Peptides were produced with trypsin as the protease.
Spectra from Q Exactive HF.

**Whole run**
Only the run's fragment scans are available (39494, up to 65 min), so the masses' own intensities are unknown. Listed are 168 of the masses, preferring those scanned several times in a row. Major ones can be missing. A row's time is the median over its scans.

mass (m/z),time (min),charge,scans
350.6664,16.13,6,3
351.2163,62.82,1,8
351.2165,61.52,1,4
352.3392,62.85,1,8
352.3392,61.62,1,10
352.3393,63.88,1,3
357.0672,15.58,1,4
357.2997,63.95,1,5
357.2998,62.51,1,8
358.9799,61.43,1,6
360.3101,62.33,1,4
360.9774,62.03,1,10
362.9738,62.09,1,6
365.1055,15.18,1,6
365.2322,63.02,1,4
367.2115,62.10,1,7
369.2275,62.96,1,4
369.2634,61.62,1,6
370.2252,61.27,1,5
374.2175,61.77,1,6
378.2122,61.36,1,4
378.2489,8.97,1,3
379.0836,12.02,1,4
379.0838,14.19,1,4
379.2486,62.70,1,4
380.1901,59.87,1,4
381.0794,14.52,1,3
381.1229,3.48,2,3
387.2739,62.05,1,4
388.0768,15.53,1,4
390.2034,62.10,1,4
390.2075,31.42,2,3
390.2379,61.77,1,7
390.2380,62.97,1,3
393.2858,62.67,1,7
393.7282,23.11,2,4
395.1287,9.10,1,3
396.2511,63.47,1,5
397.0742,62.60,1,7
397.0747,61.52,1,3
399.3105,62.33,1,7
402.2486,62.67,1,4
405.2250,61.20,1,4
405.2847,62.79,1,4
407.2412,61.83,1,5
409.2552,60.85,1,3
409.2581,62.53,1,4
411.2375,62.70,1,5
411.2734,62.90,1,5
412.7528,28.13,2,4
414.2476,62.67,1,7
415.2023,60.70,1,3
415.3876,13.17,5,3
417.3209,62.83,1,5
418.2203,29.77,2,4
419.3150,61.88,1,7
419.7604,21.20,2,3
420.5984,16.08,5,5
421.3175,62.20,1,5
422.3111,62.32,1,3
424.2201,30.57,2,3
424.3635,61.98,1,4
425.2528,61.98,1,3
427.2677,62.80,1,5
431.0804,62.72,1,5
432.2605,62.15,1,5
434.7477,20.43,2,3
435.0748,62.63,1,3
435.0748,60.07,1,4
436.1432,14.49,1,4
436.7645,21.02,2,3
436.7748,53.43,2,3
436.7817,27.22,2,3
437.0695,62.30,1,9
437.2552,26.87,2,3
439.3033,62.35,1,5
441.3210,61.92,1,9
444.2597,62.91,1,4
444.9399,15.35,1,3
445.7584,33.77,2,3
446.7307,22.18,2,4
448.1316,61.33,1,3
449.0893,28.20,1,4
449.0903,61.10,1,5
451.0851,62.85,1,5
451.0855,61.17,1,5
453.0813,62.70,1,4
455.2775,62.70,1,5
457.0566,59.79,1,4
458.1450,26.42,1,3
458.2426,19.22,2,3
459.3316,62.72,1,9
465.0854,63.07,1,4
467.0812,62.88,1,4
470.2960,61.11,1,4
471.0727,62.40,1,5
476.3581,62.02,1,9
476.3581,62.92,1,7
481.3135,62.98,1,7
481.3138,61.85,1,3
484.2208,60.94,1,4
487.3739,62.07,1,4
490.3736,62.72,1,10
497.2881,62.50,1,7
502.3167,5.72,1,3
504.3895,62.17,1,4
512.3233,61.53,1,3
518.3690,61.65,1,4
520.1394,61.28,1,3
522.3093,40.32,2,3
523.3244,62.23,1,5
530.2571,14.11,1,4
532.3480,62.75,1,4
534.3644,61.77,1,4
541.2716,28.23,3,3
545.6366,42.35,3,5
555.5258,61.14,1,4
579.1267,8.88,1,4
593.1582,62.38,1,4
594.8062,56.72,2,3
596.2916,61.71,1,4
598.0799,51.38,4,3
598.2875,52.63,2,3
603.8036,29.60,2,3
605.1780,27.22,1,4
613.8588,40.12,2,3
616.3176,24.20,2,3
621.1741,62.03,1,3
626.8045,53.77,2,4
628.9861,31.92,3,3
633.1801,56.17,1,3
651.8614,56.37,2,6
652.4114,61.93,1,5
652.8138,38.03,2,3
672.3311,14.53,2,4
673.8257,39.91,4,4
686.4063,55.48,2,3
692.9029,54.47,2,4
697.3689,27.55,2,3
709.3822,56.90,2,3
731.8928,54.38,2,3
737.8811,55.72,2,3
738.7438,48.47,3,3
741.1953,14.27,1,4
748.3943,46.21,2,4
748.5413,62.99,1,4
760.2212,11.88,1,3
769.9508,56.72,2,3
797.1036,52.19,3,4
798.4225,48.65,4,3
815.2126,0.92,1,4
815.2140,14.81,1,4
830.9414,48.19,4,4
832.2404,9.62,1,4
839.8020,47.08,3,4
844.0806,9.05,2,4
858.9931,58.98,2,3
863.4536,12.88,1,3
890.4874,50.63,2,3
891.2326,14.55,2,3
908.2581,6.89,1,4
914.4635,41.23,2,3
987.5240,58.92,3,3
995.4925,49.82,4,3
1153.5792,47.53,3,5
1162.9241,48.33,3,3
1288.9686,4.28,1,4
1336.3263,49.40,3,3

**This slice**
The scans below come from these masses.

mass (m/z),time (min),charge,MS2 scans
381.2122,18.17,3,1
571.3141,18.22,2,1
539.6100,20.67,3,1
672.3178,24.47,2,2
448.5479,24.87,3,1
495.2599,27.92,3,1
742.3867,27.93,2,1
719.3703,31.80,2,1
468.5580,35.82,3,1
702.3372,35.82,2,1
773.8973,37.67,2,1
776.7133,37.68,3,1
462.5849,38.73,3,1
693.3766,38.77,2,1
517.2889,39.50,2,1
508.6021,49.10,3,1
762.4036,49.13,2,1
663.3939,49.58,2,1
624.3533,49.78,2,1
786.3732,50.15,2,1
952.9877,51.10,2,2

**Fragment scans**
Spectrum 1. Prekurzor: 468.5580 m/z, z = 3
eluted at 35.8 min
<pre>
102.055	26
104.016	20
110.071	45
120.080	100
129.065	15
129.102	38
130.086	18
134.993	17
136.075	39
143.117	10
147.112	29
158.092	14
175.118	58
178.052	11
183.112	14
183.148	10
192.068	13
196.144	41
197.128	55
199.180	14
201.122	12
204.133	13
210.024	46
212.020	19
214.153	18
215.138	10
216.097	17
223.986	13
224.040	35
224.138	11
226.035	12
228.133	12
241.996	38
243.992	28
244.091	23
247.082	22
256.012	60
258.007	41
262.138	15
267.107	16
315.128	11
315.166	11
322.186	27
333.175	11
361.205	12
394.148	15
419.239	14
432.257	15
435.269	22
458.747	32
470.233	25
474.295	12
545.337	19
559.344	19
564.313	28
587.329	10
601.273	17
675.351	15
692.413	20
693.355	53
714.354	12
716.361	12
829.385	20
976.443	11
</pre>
Top hit: INEAFDLMHEGK
P(correct): 0.99
What each peak is: 120.080 is imm. F | 110.071 is imm. H | 129.102 is y1-H2O | 147.112 is y1 | 102.055 is imm. E | 470.233 is y4 | 829.385 is y7 | 130.086 is y1-NH3 | 601.273 is y5 | 204.133 is y2 | 228.133 is b2 | 714.354 is y6 | 976.443 is y8 | 333.175 is y3 | 315.128 is int(NEA) | 315.166 is y3-H2O

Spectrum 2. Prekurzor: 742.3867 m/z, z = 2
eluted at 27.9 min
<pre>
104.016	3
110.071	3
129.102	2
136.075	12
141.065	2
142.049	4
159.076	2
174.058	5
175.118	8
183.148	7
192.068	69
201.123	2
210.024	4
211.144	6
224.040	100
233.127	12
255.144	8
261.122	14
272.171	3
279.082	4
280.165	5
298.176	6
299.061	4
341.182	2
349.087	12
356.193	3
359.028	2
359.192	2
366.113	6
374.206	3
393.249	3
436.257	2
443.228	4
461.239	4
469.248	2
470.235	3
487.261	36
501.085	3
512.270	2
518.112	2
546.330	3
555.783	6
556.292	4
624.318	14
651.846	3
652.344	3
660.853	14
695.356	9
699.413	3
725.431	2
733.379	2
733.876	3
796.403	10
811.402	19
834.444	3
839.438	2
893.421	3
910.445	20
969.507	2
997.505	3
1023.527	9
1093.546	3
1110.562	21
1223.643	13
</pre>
Top hit: YPLSLNTAHPTNR
P(correct): 0.99
What each peak is: 487.261 is y4 | 1110.562 is y10 | 910.445 is y8 | 261.122 is b2 | 624.318 is y5 | 660.853 is y12^2 | 1223.643 is y11 | 233.127 is a2 | 136.075 is imm. Y | 796.403 is y7 | 1023.527 is y9 | 695.356 is y6 | 175.118 is y1 | 183.148 is int(PL-CO) | 298.176 is int(PLS) | 211.144 is int(PL) | 555.783 is y10^2 | 280.165 is int(PLS-H2O) | 461.239 is b4 | 443.228 is b4-H2O | 470.235 is y4-NH3 | 652.344 is y12-NH3^2 | 374.206 is b3 | 733.876 is prec-NH3^2 | 893.421 is y8-NH3 | 997.505 is b9 | 110.071 is imm. H | 651.846 is y12-H2O^2 | 356.193 is b3-H2O | 969.507 is a9 | 469.248 is y4-H2O | 733.379 is prec-H2O^2 | 201.123 is int(LS) | 512.270 is y9^2

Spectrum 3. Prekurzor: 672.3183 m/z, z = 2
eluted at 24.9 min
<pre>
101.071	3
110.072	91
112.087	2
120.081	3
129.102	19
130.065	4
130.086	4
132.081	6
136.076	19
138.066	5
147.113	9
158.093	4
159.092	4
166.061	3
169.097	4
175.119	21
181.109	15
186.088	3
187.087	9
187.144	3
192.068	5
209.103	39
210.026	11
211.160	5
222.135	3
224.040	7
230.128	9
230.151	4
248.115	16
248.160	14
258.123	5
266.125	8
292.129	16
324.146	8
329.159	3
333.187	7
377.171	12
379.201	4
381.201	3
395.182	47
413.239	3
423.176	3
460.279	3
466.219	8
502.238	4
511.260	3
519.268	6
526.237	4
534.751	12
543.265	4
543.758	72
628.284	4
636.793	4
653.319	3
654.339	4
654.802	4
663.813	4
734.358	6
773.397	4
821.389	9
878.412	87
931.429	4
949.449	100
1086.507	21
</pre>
Top hit: AWHAGSSQWGTR
P(correct): 0.99
What each peak is: 949.449 is y9 | 110.072 is imm. H | 878.412 is y8 | 543.758 is y10^2 | 395.182 is b3 | 209.103 is int(HA) | 1086.507 is y10 | 175.119 is y1 | 181.109 is int(HA-CO) | 534.751 is y10-H2O^2 | 377.171 is b3-H2O | 821.389 is y7 | 230.128 is a2 | 466.219 is b4 | 324.146 is int(WH) | 266.125 is int(HAG) | 333.187 is y3 | 734.358 is y6 | 519.268 is y4 | 258.123 is b2 | 636.793 is y11^2 | 628.284 is y11-NH3^2 | 159.092 is imm. W | 502.238 is y4-NH3 | 158.093 is y1-NH3 | 931.429 is y9-H2O | 101.071 is imm. Q | 112.087 is imm. R-NH3

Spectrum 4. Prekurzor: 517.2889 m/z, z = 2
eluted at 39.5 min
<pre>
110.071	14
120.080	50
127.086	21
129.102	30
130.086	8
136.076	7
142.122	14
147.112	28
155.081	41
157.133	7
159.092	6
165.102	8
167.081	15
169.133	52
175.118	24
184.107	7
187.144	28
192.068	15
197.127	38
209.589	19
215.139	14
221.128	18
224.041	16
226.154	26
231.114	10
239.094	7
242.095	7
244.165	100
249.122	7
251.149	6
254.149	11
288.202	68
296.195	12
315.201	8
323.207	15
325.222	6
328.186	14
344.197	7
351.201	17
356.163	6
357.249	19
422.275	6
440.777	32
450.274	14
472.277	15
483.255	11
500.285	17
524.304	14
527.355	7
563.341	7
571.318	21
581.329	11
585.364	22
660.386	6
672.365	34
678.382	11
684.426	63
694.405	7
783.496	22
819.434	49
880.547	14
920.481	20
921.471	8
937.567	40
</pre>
Top hit: ITFTAPDLR
P(correct): 0.99
What each peak is: 288.202 is y2 | 120.080 is imm. F | 819.434 is y7 | 197.127 is b2-H2O | 672.365 is y6 | 187.144 is a2 | 175.118 is y1 | 571.318 is y5 | 920.481 is y8 | 500.285 is y4 | 215.139 is b2 | 483.255 is y4-NH3 | 344.197 is b3-H2O

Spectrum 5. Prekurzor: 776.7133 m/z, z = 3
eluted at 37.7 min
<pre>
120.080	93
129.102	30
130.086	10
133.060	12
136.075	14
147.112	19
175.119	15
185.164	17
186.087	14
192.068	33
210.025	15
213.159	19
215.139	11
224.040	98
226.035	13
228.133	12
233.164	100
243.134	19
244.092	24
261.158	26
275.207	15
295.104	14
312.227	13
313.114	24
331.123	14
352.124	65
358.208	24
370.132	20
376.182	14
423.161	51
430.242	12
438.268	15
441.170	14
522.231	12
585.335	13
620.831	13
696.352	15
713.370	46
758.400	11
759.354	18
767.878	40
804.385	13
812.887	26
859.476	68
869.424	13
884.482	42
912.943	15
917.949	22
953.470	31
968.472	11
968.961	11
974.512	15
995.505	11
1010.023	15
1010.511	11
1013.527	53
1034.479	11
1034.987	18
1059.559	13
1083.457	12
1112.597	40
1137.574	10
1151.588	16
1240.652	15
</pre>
Top hit: FIDQSISANTNYDPTRFPGGK
P(correct): 0.99
What each peak is: 233.164 is a2 | 120.080 is imm. F | 859.476 is y8 | 129.102 is y1-H2O | 812.887 is y15^2 | 261.158 is b2 | 358.208 is y4 | 313.114 is int(DQS-H2O) | 147.112 is y1 | 1034.987 is b18^2 isotope | 912.943 is y17^2 | 974.512 is y9 | 376.182 is b3 | 331.123 is int(DQS) | 136.075 is imm. Y | 869.424 is y16^2 | 430.242 is y8^2 | 1034.479 is b18^2 | 968.472 is y18-NH3^2 | 1137.574 is y10 | 130.086 is y1-NH3

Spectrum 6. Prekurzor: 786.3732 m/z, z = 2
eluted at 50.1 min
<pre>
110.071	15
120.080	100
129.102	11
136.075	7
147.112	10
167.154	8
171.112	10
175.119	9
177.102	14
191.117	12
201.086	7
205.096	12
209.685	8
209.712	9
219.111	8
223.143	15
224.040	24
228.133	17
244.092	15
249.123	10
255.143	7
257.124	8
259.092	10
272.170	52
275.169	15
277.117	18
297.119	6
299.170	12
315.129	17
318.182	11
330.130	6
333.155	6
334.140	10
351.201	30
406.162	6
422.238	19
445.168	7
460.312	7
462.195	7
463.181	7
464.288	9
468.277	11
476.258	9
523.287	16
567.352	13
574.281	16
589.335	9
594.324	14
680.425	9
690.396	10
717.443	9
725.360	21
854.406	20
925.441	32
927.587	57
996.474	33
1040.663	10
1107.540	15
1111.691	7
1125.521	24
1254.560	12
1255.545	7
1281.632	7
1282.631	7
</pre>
Top hit: IGFEEAAEMATFGAK
P(correct): 0.99
What each peak is: 120.080 is imm. F | 996.474 is y10 | 925.441 is y9 | 1125.521 is y11 | 725.360 is y7 | 854.406 is y8 | 422.238 is y4 | 523.287 is y5 | 275.169 is y3 | 594.324 is y6 | 1254.560 is y12 | 129.102 is y1-H2O | 318.182 is b3 | 147.112 is y1 | 171.112 is b2 | 334.140 is int(GFE) | 463.181 is int(GFEE) | 406.162 is int(FEE) | 330.130 is int(EEA)
Looks chimeric with: AFNEALPLTGVVLTK, 2+, precursor 786.96. Ions: 219.111 is b2 | 333.155 is b3 | 460.312 is y4 | 462.195 is b4 | 717.443 is y7 | 927.587 is y9 | 1040.663 is y10

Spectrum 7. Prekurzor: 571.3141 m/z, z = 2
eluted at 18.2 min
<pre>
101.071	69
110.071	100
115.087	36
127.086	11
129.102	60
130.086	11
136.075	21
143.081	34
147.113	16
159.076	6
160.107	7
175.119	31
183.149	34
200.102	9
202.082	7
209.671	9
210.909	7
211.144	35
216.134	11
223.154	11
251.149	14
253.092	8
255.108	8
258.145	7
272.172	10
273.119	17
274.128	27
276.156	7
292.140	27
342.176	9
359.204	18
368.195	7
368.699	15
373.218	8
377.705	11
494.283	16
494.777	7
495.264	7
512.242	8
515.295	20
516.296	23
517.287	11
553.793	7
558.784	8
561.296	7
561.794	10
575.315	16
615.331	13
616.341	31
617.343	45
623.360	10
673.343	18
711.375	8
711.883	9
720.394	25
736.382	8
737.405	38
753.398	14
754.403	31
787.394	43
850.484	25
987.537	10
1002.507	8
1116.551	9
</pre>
Top hit: GPHINHLTPR
P(correct): 0.99
What each peak is: 110.071 is imm. H | 737.405 is y6 | 175.119 is y1 | 274.128 is b3-H2O | 292.140 is b3 | 850.484 is y7 | 494.283 is y8^2 | 127.086 is a2 | 623.360 is y5 | 987.537 is y8 | 272.172 is y2 | 373.218 is y3

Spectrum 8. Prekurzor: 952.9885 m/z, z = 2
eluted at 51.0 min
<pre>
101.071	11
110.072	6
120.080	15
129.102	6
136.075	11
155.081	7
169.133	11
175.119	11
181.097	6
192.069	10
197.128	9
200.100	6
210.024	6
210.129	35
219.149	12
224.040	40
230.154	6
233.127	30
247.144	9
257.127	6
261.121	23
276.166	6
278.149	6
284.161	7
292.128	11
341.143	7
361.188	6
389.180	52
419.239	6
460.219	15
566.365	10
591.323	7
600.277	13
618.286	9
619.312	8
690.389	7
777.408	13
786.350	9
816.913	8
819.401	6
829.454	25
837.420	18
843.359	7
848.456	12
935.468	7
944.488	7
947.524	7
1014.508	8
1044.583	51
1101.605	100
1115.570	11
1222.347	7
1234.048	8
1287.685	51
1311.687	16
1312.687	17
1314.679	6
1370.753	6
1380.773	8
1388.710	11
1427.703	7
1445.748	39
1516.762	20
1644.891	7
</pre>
Top hit: PYQAGTWGPVASVAMITR
P(correct): 0.99
What each peak is: 1101.605 is y11 | 389.180 is b3 | 1287.685 is y12 | 1044.583 is y10 | 1445.748 is y14 | 233.127 is a2 | 261.121 is b2 | 460.219 is b4 | 600.277 is b6-H2O | 848.456 is y8 | 292.128 is int(YQ) | 101.071 is imm. Q | 169.133 is int(PV-CO) | 175.119 is y1 | 1388.710 is y13 | 136.075 is imm. Y | 197.128 is int(PV) | 618.286 is b6 | 786.350 is b7-H2O | 947.524 is y9 | 690.389 is y6 | 155.081 is int(GP) | 591.323 is y5 | 276.166 is y2 | 361.188 is a3 | 200.100 is int(QA)

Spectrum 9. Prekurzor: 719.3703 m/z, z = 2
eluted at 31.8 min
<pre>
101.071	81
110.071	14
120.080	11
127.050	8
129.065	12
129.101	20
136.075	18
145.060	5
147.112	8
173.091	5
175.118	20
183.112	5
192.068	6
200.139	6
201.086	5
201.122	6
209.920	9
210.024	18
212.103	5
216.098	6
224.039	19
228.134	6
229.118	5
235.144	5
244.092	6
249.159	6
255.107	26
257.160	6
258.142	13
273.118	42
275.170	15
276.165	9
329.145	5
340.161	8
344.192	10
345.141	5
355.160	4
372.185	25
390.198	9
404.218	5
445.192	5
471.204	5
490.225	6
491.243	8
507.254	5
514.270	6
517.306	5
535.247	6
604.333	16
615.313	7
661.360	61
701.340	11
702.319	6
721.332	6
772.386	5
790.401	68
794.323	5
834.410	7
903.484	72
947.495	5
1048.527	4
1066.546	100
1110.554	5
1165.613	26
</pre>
Top hit: GSQVYIEGSLQTR
P(correct): 0.99
What each peak is: 1066.546 is y9 | 101.071 is imm. Q | 903.484 is y8 | 790.401 is y7 | 661.360 is y6 | 273.118 is b3 | 255.107 is b3-H2O | 1165.613 is y10 | 372.185 is b4 | 175.118 is y1 | 136.075 is imm. Y | 604.333 is y5 | 258.142 is int(GSL) | 344.192 is a4 | 276.165 is y2 | 127.050 is b2-H2O | 535.247 is b5 | 201.122 is int(SL) | 216.098 is int(SQ) | 200.139 is int(QV-CO) | 228.134 is int(QV) | 183.112 is int(SL-H2O) | 404.218 is y3 | 772.386 is y7-H2O | 145.060 is b2 | 517.306 is y4 | 507.254 is a5 | 1048.527 is y9-H2O | 355.160 is b4-NH3
Looks chimeric with: AEQYLLENETTK, 2+, precursor 719.86. Ions: 147.112 is y1 | 201.086 is b2 | 329.145 is b3 | 721.332 is y6 | 834.410 is y7 | 947.495 is y8 | 1110.554 is y9

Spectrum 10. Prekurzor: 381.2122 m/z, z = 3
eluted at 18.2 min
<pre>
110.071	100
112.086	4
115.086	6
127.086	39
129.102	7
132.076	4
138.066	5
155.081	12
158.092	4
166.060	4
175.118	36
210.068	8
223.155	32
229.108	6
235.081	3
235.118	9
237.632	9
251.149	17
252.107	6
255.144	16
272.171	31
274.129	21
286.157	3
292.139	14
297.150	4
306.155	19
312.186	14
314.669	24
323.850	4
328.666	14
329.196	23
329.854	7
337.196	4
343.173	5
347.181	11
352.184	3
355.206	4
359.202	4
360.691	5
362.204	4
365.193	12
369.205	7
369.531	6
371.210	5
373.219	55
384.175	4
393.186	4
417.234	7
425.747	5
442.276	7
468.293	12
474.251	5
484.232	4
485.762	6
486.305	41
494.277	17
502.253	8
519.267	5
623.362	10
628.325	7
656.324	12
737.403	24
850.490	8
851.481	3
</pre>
Same neutral mass as scan 7, at another charge and at about the same time. Recurring here: that scan's b3, y1, y2, y3, y5, y6, y7 and y8^2.
Top hit: GPHINHLTPR
P(correct): 0.99
What each peak is: 110.071 is imm. H | 373.219 is y3 | 486.305 is y4 | 127.086 is a2 | 175.118 is y1 | 223.155 is int(HI-CO) | 272.171 is y2 | 737.403 is y6 | 274.129 is b3-H2O | 251.149 is int(HI) | 494.277 is y8^2 | 255.144 is y2-NH3 | 292.139 is b3 | 312.186 is y5^2 | 328.666 is b6^2 | 656.324 is b6 | 468.293 is y4-H2O | 155.081 is b2 | 365.193 is int(HIN) | 623.362 is y5 | 235.118 is int(PH) | 850.490 is y7 | 502.253 is int(HINH) | 369.205 is y6^2 | 329.854 is y8^3 | 417.234 is y7-NH3^2 | 485.762 is y8-NH3^2 | 252.107 is int(NH) | 425.747 is y7^2 | 360.691 is y6-NH3^2 | 519.267 is b5 | 158.092 is y1-NH3 | 362.204 is y9^3 | 112.086 is imm. R-NH3 | 355.206 is y3-H2O

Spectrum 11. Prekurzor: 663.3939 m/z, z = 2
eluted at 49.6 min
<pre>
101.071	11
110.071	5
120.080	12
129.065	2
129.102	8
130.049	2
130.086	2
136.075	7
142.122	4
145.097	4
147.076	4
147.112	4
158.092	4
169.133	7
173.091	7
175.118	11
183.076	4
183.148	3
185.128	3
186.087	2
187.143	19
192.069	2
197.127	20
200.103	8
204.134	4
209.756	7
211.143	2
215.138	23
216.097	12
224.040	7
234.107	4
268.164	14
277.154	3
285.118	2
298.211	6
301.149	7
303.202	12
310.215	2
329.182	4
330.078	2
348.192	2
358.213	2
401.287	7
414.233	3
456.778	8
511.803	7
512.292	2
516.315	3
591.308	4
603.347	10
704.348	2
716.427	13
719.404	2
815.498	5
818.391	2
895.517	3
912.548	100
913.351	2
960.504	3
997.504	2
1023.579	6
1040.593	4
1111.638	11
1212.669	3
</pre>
Top hit: ITAQPVLSDLLR
P(correct): 0.99
What each peak is: 912.548 is y8 | 215.138 is b2 | 197.127 is b2-H2O | 187.143 is a2 | 268.164 is b3-H2O | 716.427 is y6 | 1111.638 is y10 | 101.071 is imm. Q | 175.118 is y1 | 603.347 is y5 | 456.778 is y8^2 | 200.103 is int(AQ) | 401.287 is y3 | 173.091 is int(TA) | 511.803 is y9-H2O^2 | 301.149 is int(TAQ) | 1023.579 is y9-NH3 | 815.498 is y7 | 1040.593 is y9 | 158.092 is y1-NH3 | 145.097 is int(TA-CO) | 414.233 is b4 | 516.315 is y4 | 895.517 is y8-NH3 | 512.292 is y9-NH3^2

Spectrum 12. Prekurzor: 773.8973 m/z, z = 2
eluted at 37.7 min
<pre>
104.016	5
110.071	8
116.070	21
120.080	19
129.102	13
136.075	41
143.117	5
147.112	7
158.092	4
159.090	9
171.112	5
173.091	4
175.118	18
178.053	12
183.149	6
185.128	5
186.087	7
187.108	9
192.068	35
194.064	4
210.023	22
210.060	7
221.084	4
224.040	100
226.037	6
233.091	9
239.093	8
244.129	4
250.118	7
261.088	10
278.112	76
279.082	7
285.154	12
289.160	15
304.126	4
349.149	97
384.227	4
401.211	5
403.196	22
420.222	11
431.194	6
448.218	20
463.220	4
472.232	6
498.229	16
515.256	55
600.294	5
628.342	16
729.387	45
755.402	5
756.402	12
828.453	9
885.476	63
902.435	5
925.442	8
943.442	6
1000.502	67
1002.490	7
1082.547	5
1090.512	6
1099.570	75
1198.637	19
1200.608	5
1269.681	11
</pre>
Top hit: YNAVVDGVTLPENR
P(correct): 0.99
What each peak is: 349.149 is b3 | 278.112 is b2 | 1099.570 is y10 | 1000.502 is y9 | 885.476 is y8 | 515.256 is y4 | 729.387 is y6 | 136.075 is imm. Y | 448.218 is b4 | 1198.637 is y11 | 175.118 is y1 | 498.229 is y4-NH3 | 628.342 is y5 | 289.160 is y2 | 285.154 is int(NAV) | 420.222 is a4 | 1269.681 is y12 | 261.088 is b2-NH3 | 828.453 is y7 | 250.118 is a2 | 186.087 is int(NA) | 431.194 is b4-NH3 | 171.112 is int(AV) | 1082.547 is y10-NH3 | 143.117 is int(AV-CO) | 158.092 is y1-NH3

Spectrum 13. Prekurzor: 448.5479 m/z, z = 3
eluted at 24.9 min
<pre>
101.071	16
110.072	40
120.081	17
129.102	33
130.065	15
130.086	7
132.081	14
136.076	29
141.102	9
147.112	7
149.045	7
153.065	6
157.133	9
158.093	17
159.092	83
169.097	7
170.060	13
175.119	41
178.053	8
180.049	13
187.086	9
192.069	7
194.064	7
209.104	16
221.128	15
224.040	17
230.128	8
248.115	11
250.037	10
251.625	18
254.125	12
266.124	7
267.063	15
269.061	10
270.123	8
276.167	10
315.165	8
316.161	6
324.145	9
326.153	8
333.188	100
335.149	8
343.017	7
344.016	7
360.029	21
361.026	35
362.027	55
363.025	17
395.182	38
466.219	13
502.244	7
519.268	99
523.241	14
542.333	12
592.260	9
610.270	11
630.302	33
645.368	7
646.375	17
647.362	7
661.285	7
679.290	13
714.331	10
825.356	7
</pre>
Same neutral mass as scan 3, in a different charge state and at about the same time. Recurring here: that scan's b3, b4, y1, y3 and y4.
Top hit: AWHAGSSQWGTR
P(correct): 0.99
What each peak is: 333.188 is y3 | 519.268 is y4 | 159.092 is imm. W | 175.119 is y1 | 110.072 is imm. H | 395.182 is b3 | 630.302 is y5-NH3 | 251.625 is y4-NH3^2 | 158.093 is y1-NH3 | 209.104 is int(HA) | 101.071 is imm. Q | 523.241 is b5 | 679.290 is b7-H2O | 466.219 is b4 | 610.270 is b6 | 276.167 is y2 | 324.145 is int(WH) | 592.260 is b6-H2O | 230.128 is a2 | 315.165 is y5-H2O^2 | 825.356 is b8 | 502.244 is y4-NH3 | 266.124 is int(HAG) | 316.161 is y3-NH3

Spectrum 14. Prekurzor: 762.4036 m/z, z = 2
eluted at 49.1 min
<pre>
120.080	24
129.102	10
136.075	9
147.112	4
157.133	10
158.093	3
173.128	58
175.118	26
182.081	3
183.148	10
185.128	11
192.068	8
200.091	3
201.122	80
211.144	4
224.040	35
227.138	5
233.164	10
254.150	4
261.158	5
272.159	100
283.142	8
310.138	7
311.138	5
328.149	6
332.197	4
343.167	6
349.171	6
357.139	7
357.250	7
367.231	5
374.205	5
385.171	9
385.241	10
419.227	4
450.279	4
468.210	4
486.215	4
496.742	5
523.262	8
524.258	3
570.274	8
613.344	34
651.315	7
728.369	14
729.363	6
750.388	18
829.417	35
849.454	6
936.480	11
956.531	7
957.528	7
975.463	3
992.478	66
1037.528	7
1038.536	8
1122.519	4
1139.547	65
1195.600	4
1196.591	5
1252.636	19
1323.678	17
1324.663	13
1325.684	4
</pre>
Top hit: SLALFYTDYFKR
P(correct): 0.90
What each peak is: 272.159 is b3 | 201.122 is b2 | 992.478 is y7 | 1139.547 is y8 | 173.128 is a2 | 829.417 is y6 | 613.344 is y4 | 175.118 is y1 | 120.080 is imm. F | 1252.636 is y9 | 1323.678 is y10 | 728.369 is y5 | 185.128 is int(LA) | 385.241 is b4 | 157.133 is int(LA-CO) | 233.164 is int(LF-CO) | 136.075 is imm. Y | 570.274 is y8^2 | 283.142 is int(FY-CO) | 357.250 is a4 | 311.138 is int(FY) | 496.742 is y7^2 | 367.231 is b4-H2O | 261.158 is int(LF) | 1122.519 is y8-NH3 | 254.150 is b3-H2O | 332.197 is int(ALF) | 450.279 is y3 | 158.093 is y1-NH3

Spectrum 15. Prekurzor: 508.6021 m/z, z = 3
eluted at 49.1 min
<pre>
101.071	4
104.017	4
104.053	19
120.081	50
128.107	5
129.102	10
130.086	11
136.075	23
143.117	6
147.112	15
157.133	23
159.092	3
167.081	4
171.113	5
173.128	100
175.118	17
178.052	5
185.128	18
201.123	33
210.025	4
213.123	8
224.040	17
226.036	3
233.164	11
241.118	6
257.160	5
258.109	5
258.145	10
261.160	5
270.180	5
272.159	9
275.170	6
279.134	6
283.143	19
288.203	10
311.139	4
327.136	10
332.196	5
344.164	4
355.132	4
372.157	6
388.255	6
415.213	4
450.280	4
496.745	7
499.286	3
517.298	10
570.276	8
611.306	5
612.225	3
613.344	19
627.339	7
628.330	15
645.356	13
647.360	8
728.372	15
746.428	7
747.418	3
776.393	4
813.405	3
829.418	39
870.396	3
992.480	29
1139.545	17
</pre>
Same neutral mass as scan 14, at another charge and at about the same time. Shared peaks include that scan's y3, y4, y5, y6, y7, y7^2, y8 and y8^2.
Top hit: SLALFYTDYFKR
P(correct): 0.99
What each peak is: 173.128 is a2 | 120.081 is imm. F | 829.418 is y6 | 201.123 is b2 | 992.480 is y7 | 136.075 is imm. Y | 157.133 is int(LA-CO) | 283.143 is int(FY-CO) | 613.344 is y4 | 185.128 is int(LA) | 1139.545 is y8 | 175.118 is y1 | 728.372 is y5 | 233.164 is int(LF-CO) | 272.159 is b3 | 570.276 is y8^2 | 496.745 is y7^2 | 332.196 is int(ALF) | 261.160 is int(LF) | 450.280 is y3 | 311.139 is int(FY) | 415.213 is y6^2

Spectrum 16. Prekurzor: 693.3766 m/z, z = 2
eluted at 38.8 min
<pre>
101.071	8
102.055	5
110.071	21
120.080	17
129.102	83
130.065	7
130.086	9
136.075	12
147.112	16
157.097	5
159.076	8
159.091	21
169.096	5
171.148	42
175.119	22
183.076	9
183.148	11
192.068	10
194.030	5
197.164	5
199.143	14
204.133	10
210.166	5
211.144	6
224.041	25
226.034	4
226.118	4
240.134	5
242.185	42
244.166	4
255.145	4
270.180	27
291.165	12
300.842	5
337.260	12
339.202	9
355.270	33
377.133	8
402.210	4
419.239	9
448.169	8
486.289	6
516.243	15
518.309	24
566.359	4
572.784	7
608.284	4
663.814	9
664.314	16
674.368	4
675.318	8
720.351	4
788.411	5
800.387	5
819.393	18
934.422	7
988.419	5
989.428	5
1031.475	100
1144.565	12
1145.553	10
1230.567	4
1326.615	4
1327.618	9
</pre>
Top hit: LKIPDGEDVPFR
P(correct): 0.99
What each peak is: 1031.475 is y9 | 242.185 is b2 | 355.270 is b3 | 518.309 is y4 | 175.119 is y1 | 819.393 is y7 | 120.080 is imm. F | 516.243 is y9^2 | 1144.565 is y10 | 337.260 is b3-H2O | 419.239 is y3 | 572.784 is y10^2 | 934.422 is y8 | 102.055 is imm. E | 402.210 is y3-NH3

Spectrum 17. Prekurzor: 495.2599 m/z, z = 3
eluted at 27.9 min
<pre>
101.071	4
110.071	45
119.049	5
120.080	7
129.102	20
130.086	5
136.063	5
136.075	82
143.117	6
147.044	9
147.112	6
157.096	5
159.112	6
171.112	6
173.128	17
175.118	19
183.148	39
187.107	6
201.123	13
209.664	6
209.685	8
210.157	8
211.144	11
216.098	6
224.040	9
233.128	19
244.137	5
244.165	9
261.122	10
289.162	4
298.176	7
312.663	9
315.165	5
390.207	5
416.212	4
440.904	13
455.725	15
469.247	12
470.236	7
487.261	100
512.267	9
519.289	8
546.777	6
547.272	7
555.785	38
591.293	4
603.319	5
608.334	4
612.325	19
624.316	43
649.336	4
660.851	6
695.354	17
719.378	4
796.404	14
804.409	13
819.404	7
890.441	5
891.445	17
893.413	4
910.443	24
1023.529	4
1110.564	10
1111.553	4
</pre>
The same neutral mass as scan 2, at another charge and at about the same time. The peaks in common include that scan's y6, y7, y8, y9, y9^2, y10, y10^2 and y12^2.
Top hit: YPLSLNTAHPTNR
P(correct): 0.99
What each peak is: 487.261 is y4 | 136.075 is imm. Y | 110.071 is imm. H | 624.316 is y5 | 183.148 is int(PL-CO) | 555.785 is y10^2 | 910.443 is y8 | 233.128 is a2 | 612.325 is y11^2 | 175.118 is y1 | 695.354 is y6 | 173.128 is int(LS-CO) | 455.725 is y8^2 | 796.404 is y7 | 440.904 is y12^3 | 201.123 is int(LS) | 469.247 is y4-H2O | 211.144 is int(PL) | 1110.564 is y10 | 261.122 is b2 | 512.267 is y9^2 | 312.663 is y5^2 | 470.236 is y4-NH3 | 298.176 is int(PLS) | 547.272 is y10-NH3^2 | 546.777 is y10-H2O^2 | 216.098 is int(NT) | 660.851 is y12^2 | 603.319 is y11-H2O^2 | 390.207 is y3 | 315.165 is int(SLN) | 244.137 is y4^2 | 893.413 is y8-NH3 | 289.162 is y2 | 1023.529 is y9 | 416.212 is int(SLNT)

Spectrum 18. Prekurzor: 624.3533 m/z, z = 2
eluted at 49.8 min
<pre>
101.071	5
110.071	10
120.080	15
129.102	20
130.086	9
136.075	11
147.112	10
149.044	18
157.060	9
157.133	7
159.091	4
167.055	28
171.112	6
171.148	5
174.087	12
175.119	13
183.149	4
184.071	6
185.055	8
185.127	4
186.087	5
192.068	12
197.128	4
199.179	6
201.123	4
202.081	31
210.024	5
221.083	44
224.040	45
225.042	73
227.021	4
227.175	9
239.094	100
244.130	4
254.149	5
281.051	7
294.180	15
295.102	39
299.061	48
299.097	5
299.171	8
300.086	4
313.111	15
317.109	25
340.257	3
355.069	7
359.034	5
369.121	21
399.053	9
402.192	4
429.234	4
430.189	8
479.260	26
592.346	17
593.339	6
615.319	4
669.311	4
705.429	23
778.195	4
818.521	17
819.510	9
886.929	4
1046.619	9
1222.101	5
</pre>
Top hit: NSDILLLGQFK
P(correct): 0.99
What each peak is: 202.081 is b2 | 479.260 is y4 | 317.109 is b3 | 705.429 is y6 | 129.102 is y1-H2O | 592.346 is y5 | 120.080 is imm. F | 294.180 is y2 | 174.087 is a2 | 147.112 is y1 | 1046.619 is y9 | 130.086 is y1-NH3 | 185.055 is b2-NH3 | 430.189 is b4 | 299.171 is int(LGQ) | 184.071 is b2-H2O | 101.071 is imm. Q | 299.097 is b3-H2O | 300.086 is b3-NH3 | 429.234 is int(SDIL) | 340.257 is int(ILL)

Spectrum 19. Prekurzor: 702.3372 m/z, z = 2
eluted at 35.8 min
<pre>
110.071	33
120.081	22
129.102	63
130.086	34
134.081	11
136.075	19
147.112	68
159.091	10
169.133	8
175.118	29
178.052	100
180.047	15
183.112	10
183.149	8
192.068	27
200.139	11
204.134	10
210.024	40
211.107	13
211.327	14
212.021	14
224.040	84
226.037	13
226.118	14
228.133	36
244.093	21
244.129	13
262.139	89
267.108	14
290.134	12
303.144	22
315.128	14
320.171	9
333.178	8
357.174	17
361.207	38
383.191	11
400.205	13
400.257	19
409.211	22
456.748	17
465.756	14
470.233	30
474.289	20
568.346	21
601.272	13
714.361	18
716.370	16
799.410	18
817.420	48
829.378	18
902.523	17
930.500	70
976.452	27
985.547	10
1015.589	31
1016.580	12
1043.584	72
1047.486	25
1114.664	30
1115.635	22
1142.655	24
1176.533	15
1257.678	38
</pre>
Same neutral mass as scan 1, at another charge and at about the same time. The peaks in common include that scan's y1, y2, y3, y4, y5, y6, y7 and y8.
Top hit: INEAFDLMHEGK
P(correct): 0.99
What each peak is: 147.112 is y1 | 129.102 is y1-H2O | 228.133 is b2 | 130.086 is y1-NH3 | 110.071 is imm. H | 470.233 is y4 | 976.452 is y8 | 1047.486 is y9 | 120.081 is imm. F | 714.361 is y6 | 829.378 is y7 | 357.174 is b3 | 1176.533 is y10 | 315.128 is int(NEA) | 601.272 is y5 | 211.107 is b2-NH3 | 200.139 is a2 | 204.134 is y2 | 333.178 is y3
Looks chimeric with: YRVPAETLLVDK, 2+, precursor 702.40. Ions: 262.139 is y2 | 320.171 is b2 | 361.207 is y3 | 474.289 is y4 | 716.370 is b6 | 817.420 is b7 | 930.500 is b8 | 985.547 is y9 | 1043.584 is b9 | 1142.655 is b10 | 1257.678 is b11

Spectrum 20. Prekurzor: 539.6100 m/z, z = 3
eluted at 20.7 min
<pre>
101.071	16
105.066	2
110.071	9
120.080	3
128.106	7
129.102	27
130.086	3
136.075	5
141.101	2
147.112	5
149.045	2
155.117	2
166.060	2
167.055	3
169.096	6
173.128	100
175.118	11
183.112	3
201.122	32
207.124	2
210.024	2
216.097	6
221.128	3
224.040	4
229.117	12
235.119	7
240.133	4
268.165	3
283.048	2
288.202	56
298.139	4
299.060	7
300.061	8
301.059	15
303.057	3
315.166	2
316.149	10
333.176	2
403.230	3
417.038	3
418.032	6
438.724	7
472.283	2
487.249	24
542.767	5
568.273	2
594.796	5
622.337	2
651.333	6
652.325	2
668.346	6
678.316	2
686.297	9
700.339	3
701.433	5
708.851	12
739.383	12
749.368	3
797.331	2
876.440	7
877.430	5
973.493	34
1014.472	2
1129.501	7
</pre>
Top hit: TVDLSQPHAQHDIR
P(correct): 0.99
What each peak is: 173.128 is a2 | 288.202 is y2 | 973.493 is y8 | 201.122 is b2 | 487.249 is y8^2 | 101.071 is imm. Q | 229.117 is int(DL) | 739.383 is y6 | 708.851 is y12^2 | 175.118 is y1 | 316.149 is b3 | 110.071 is imm. H | 686.297 is int(PHAQHD) | 438.724 is y7^2 | 876.440 is y7 | 235.119 is int(PH) | 668.346 is y5 | 651.333 is y11^2 | 216.097 is int(SQ) | 594.796 is y10^2 | 542.767 is y9-NH3^2 | 298.139 is b3-H2O | 403.230 is y3 | 183.112 is b2-H2O | 700.339 is y12-NH3^2 | 207.124 is int(PH-CO)

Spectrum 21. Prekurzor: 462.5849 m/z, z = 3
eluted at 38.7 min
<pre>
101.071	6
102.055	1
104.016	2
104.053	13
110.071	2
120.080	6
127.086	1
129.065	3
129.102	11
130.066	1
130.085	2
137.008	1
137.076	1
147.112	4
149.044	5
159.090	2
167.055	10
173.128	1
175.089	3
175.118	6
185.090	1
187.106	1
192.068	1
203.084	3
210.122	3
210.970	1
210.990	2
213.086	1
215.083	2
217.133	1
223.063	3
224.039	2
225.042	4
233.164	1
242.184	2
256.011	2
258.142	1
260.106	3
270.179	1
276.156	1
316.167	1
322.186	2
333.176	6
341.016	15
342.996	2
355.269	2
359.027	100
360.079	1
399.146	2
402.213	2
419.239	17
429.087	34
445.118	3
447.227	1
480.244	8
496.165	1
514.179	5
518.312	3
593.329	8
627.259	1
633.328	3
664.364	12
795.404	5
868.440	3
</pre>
Same neutral mass as scan 16, at another charge and at about the same time. The peaks in common include that scan's b2, b3, y1 and y3.
Top hit: LKIPDGEDVPFR
P(correct): 0.90
What each peak is: 419.239 is y3 | 120.080 is imm. F | 175.118 is y1 | 633.328 is y5 | 210.122 is y3^2 | 868.440 is b8 | 322.186 is y2 | 242.184 is b2 | 355.269 is b3 | 402.213 is y3-NH3 | 102.055 is imm. E
Looks chimeric with: GAMALFGEK, 2+, precursor 462.24. Ions: 129.065 is b2 | 147.112 is y1 | 260.106 is b3 | 276.156 is y2 | 333.176 is y3 | 480.244 is y4 | 593.329 is y5 | 664.364 is y6 | 795.404 is y7

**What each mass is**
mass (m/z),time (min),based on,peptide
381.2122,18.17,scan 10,GPHINHLTPR
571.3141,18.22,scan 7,GPHINHLTPR
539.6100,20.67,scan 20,TVDLSQPHAQHDIR
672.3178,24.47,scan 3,AWHAGSSQWGTR
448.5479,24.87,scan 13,AWHAGSSQWGTR
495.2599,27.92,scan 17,YPLSLNTAHPTNR
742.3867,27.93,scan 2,YPLSLNTAHPTNR
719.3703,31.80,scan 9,GSQVYIEGSLQTR
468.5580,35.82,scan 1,INEAFDLMHEGK
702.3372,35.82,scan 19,INEAFDLMHEGK
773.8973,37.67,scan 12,YNAVVDGVTLPENR
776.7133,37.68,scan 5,FIDQSISANTNYDPTRFPGGK
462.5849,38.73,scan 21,LKIPDGEDVPFR
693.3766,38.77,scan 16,LKIPDGEDVPFR
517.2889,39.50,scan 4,ITFTAPDLR
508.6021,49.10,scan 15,SLALFYTDYFKR
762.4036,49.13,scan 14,SLALFYTDYFKR
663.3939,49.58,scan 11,ITAQPVLSDLLR
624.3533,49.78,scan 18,NSDILLLGQFK
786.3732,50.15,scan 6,IGFEEAAEMATFGAK
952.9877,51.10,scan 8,PYQAGTWGPVASVAMITR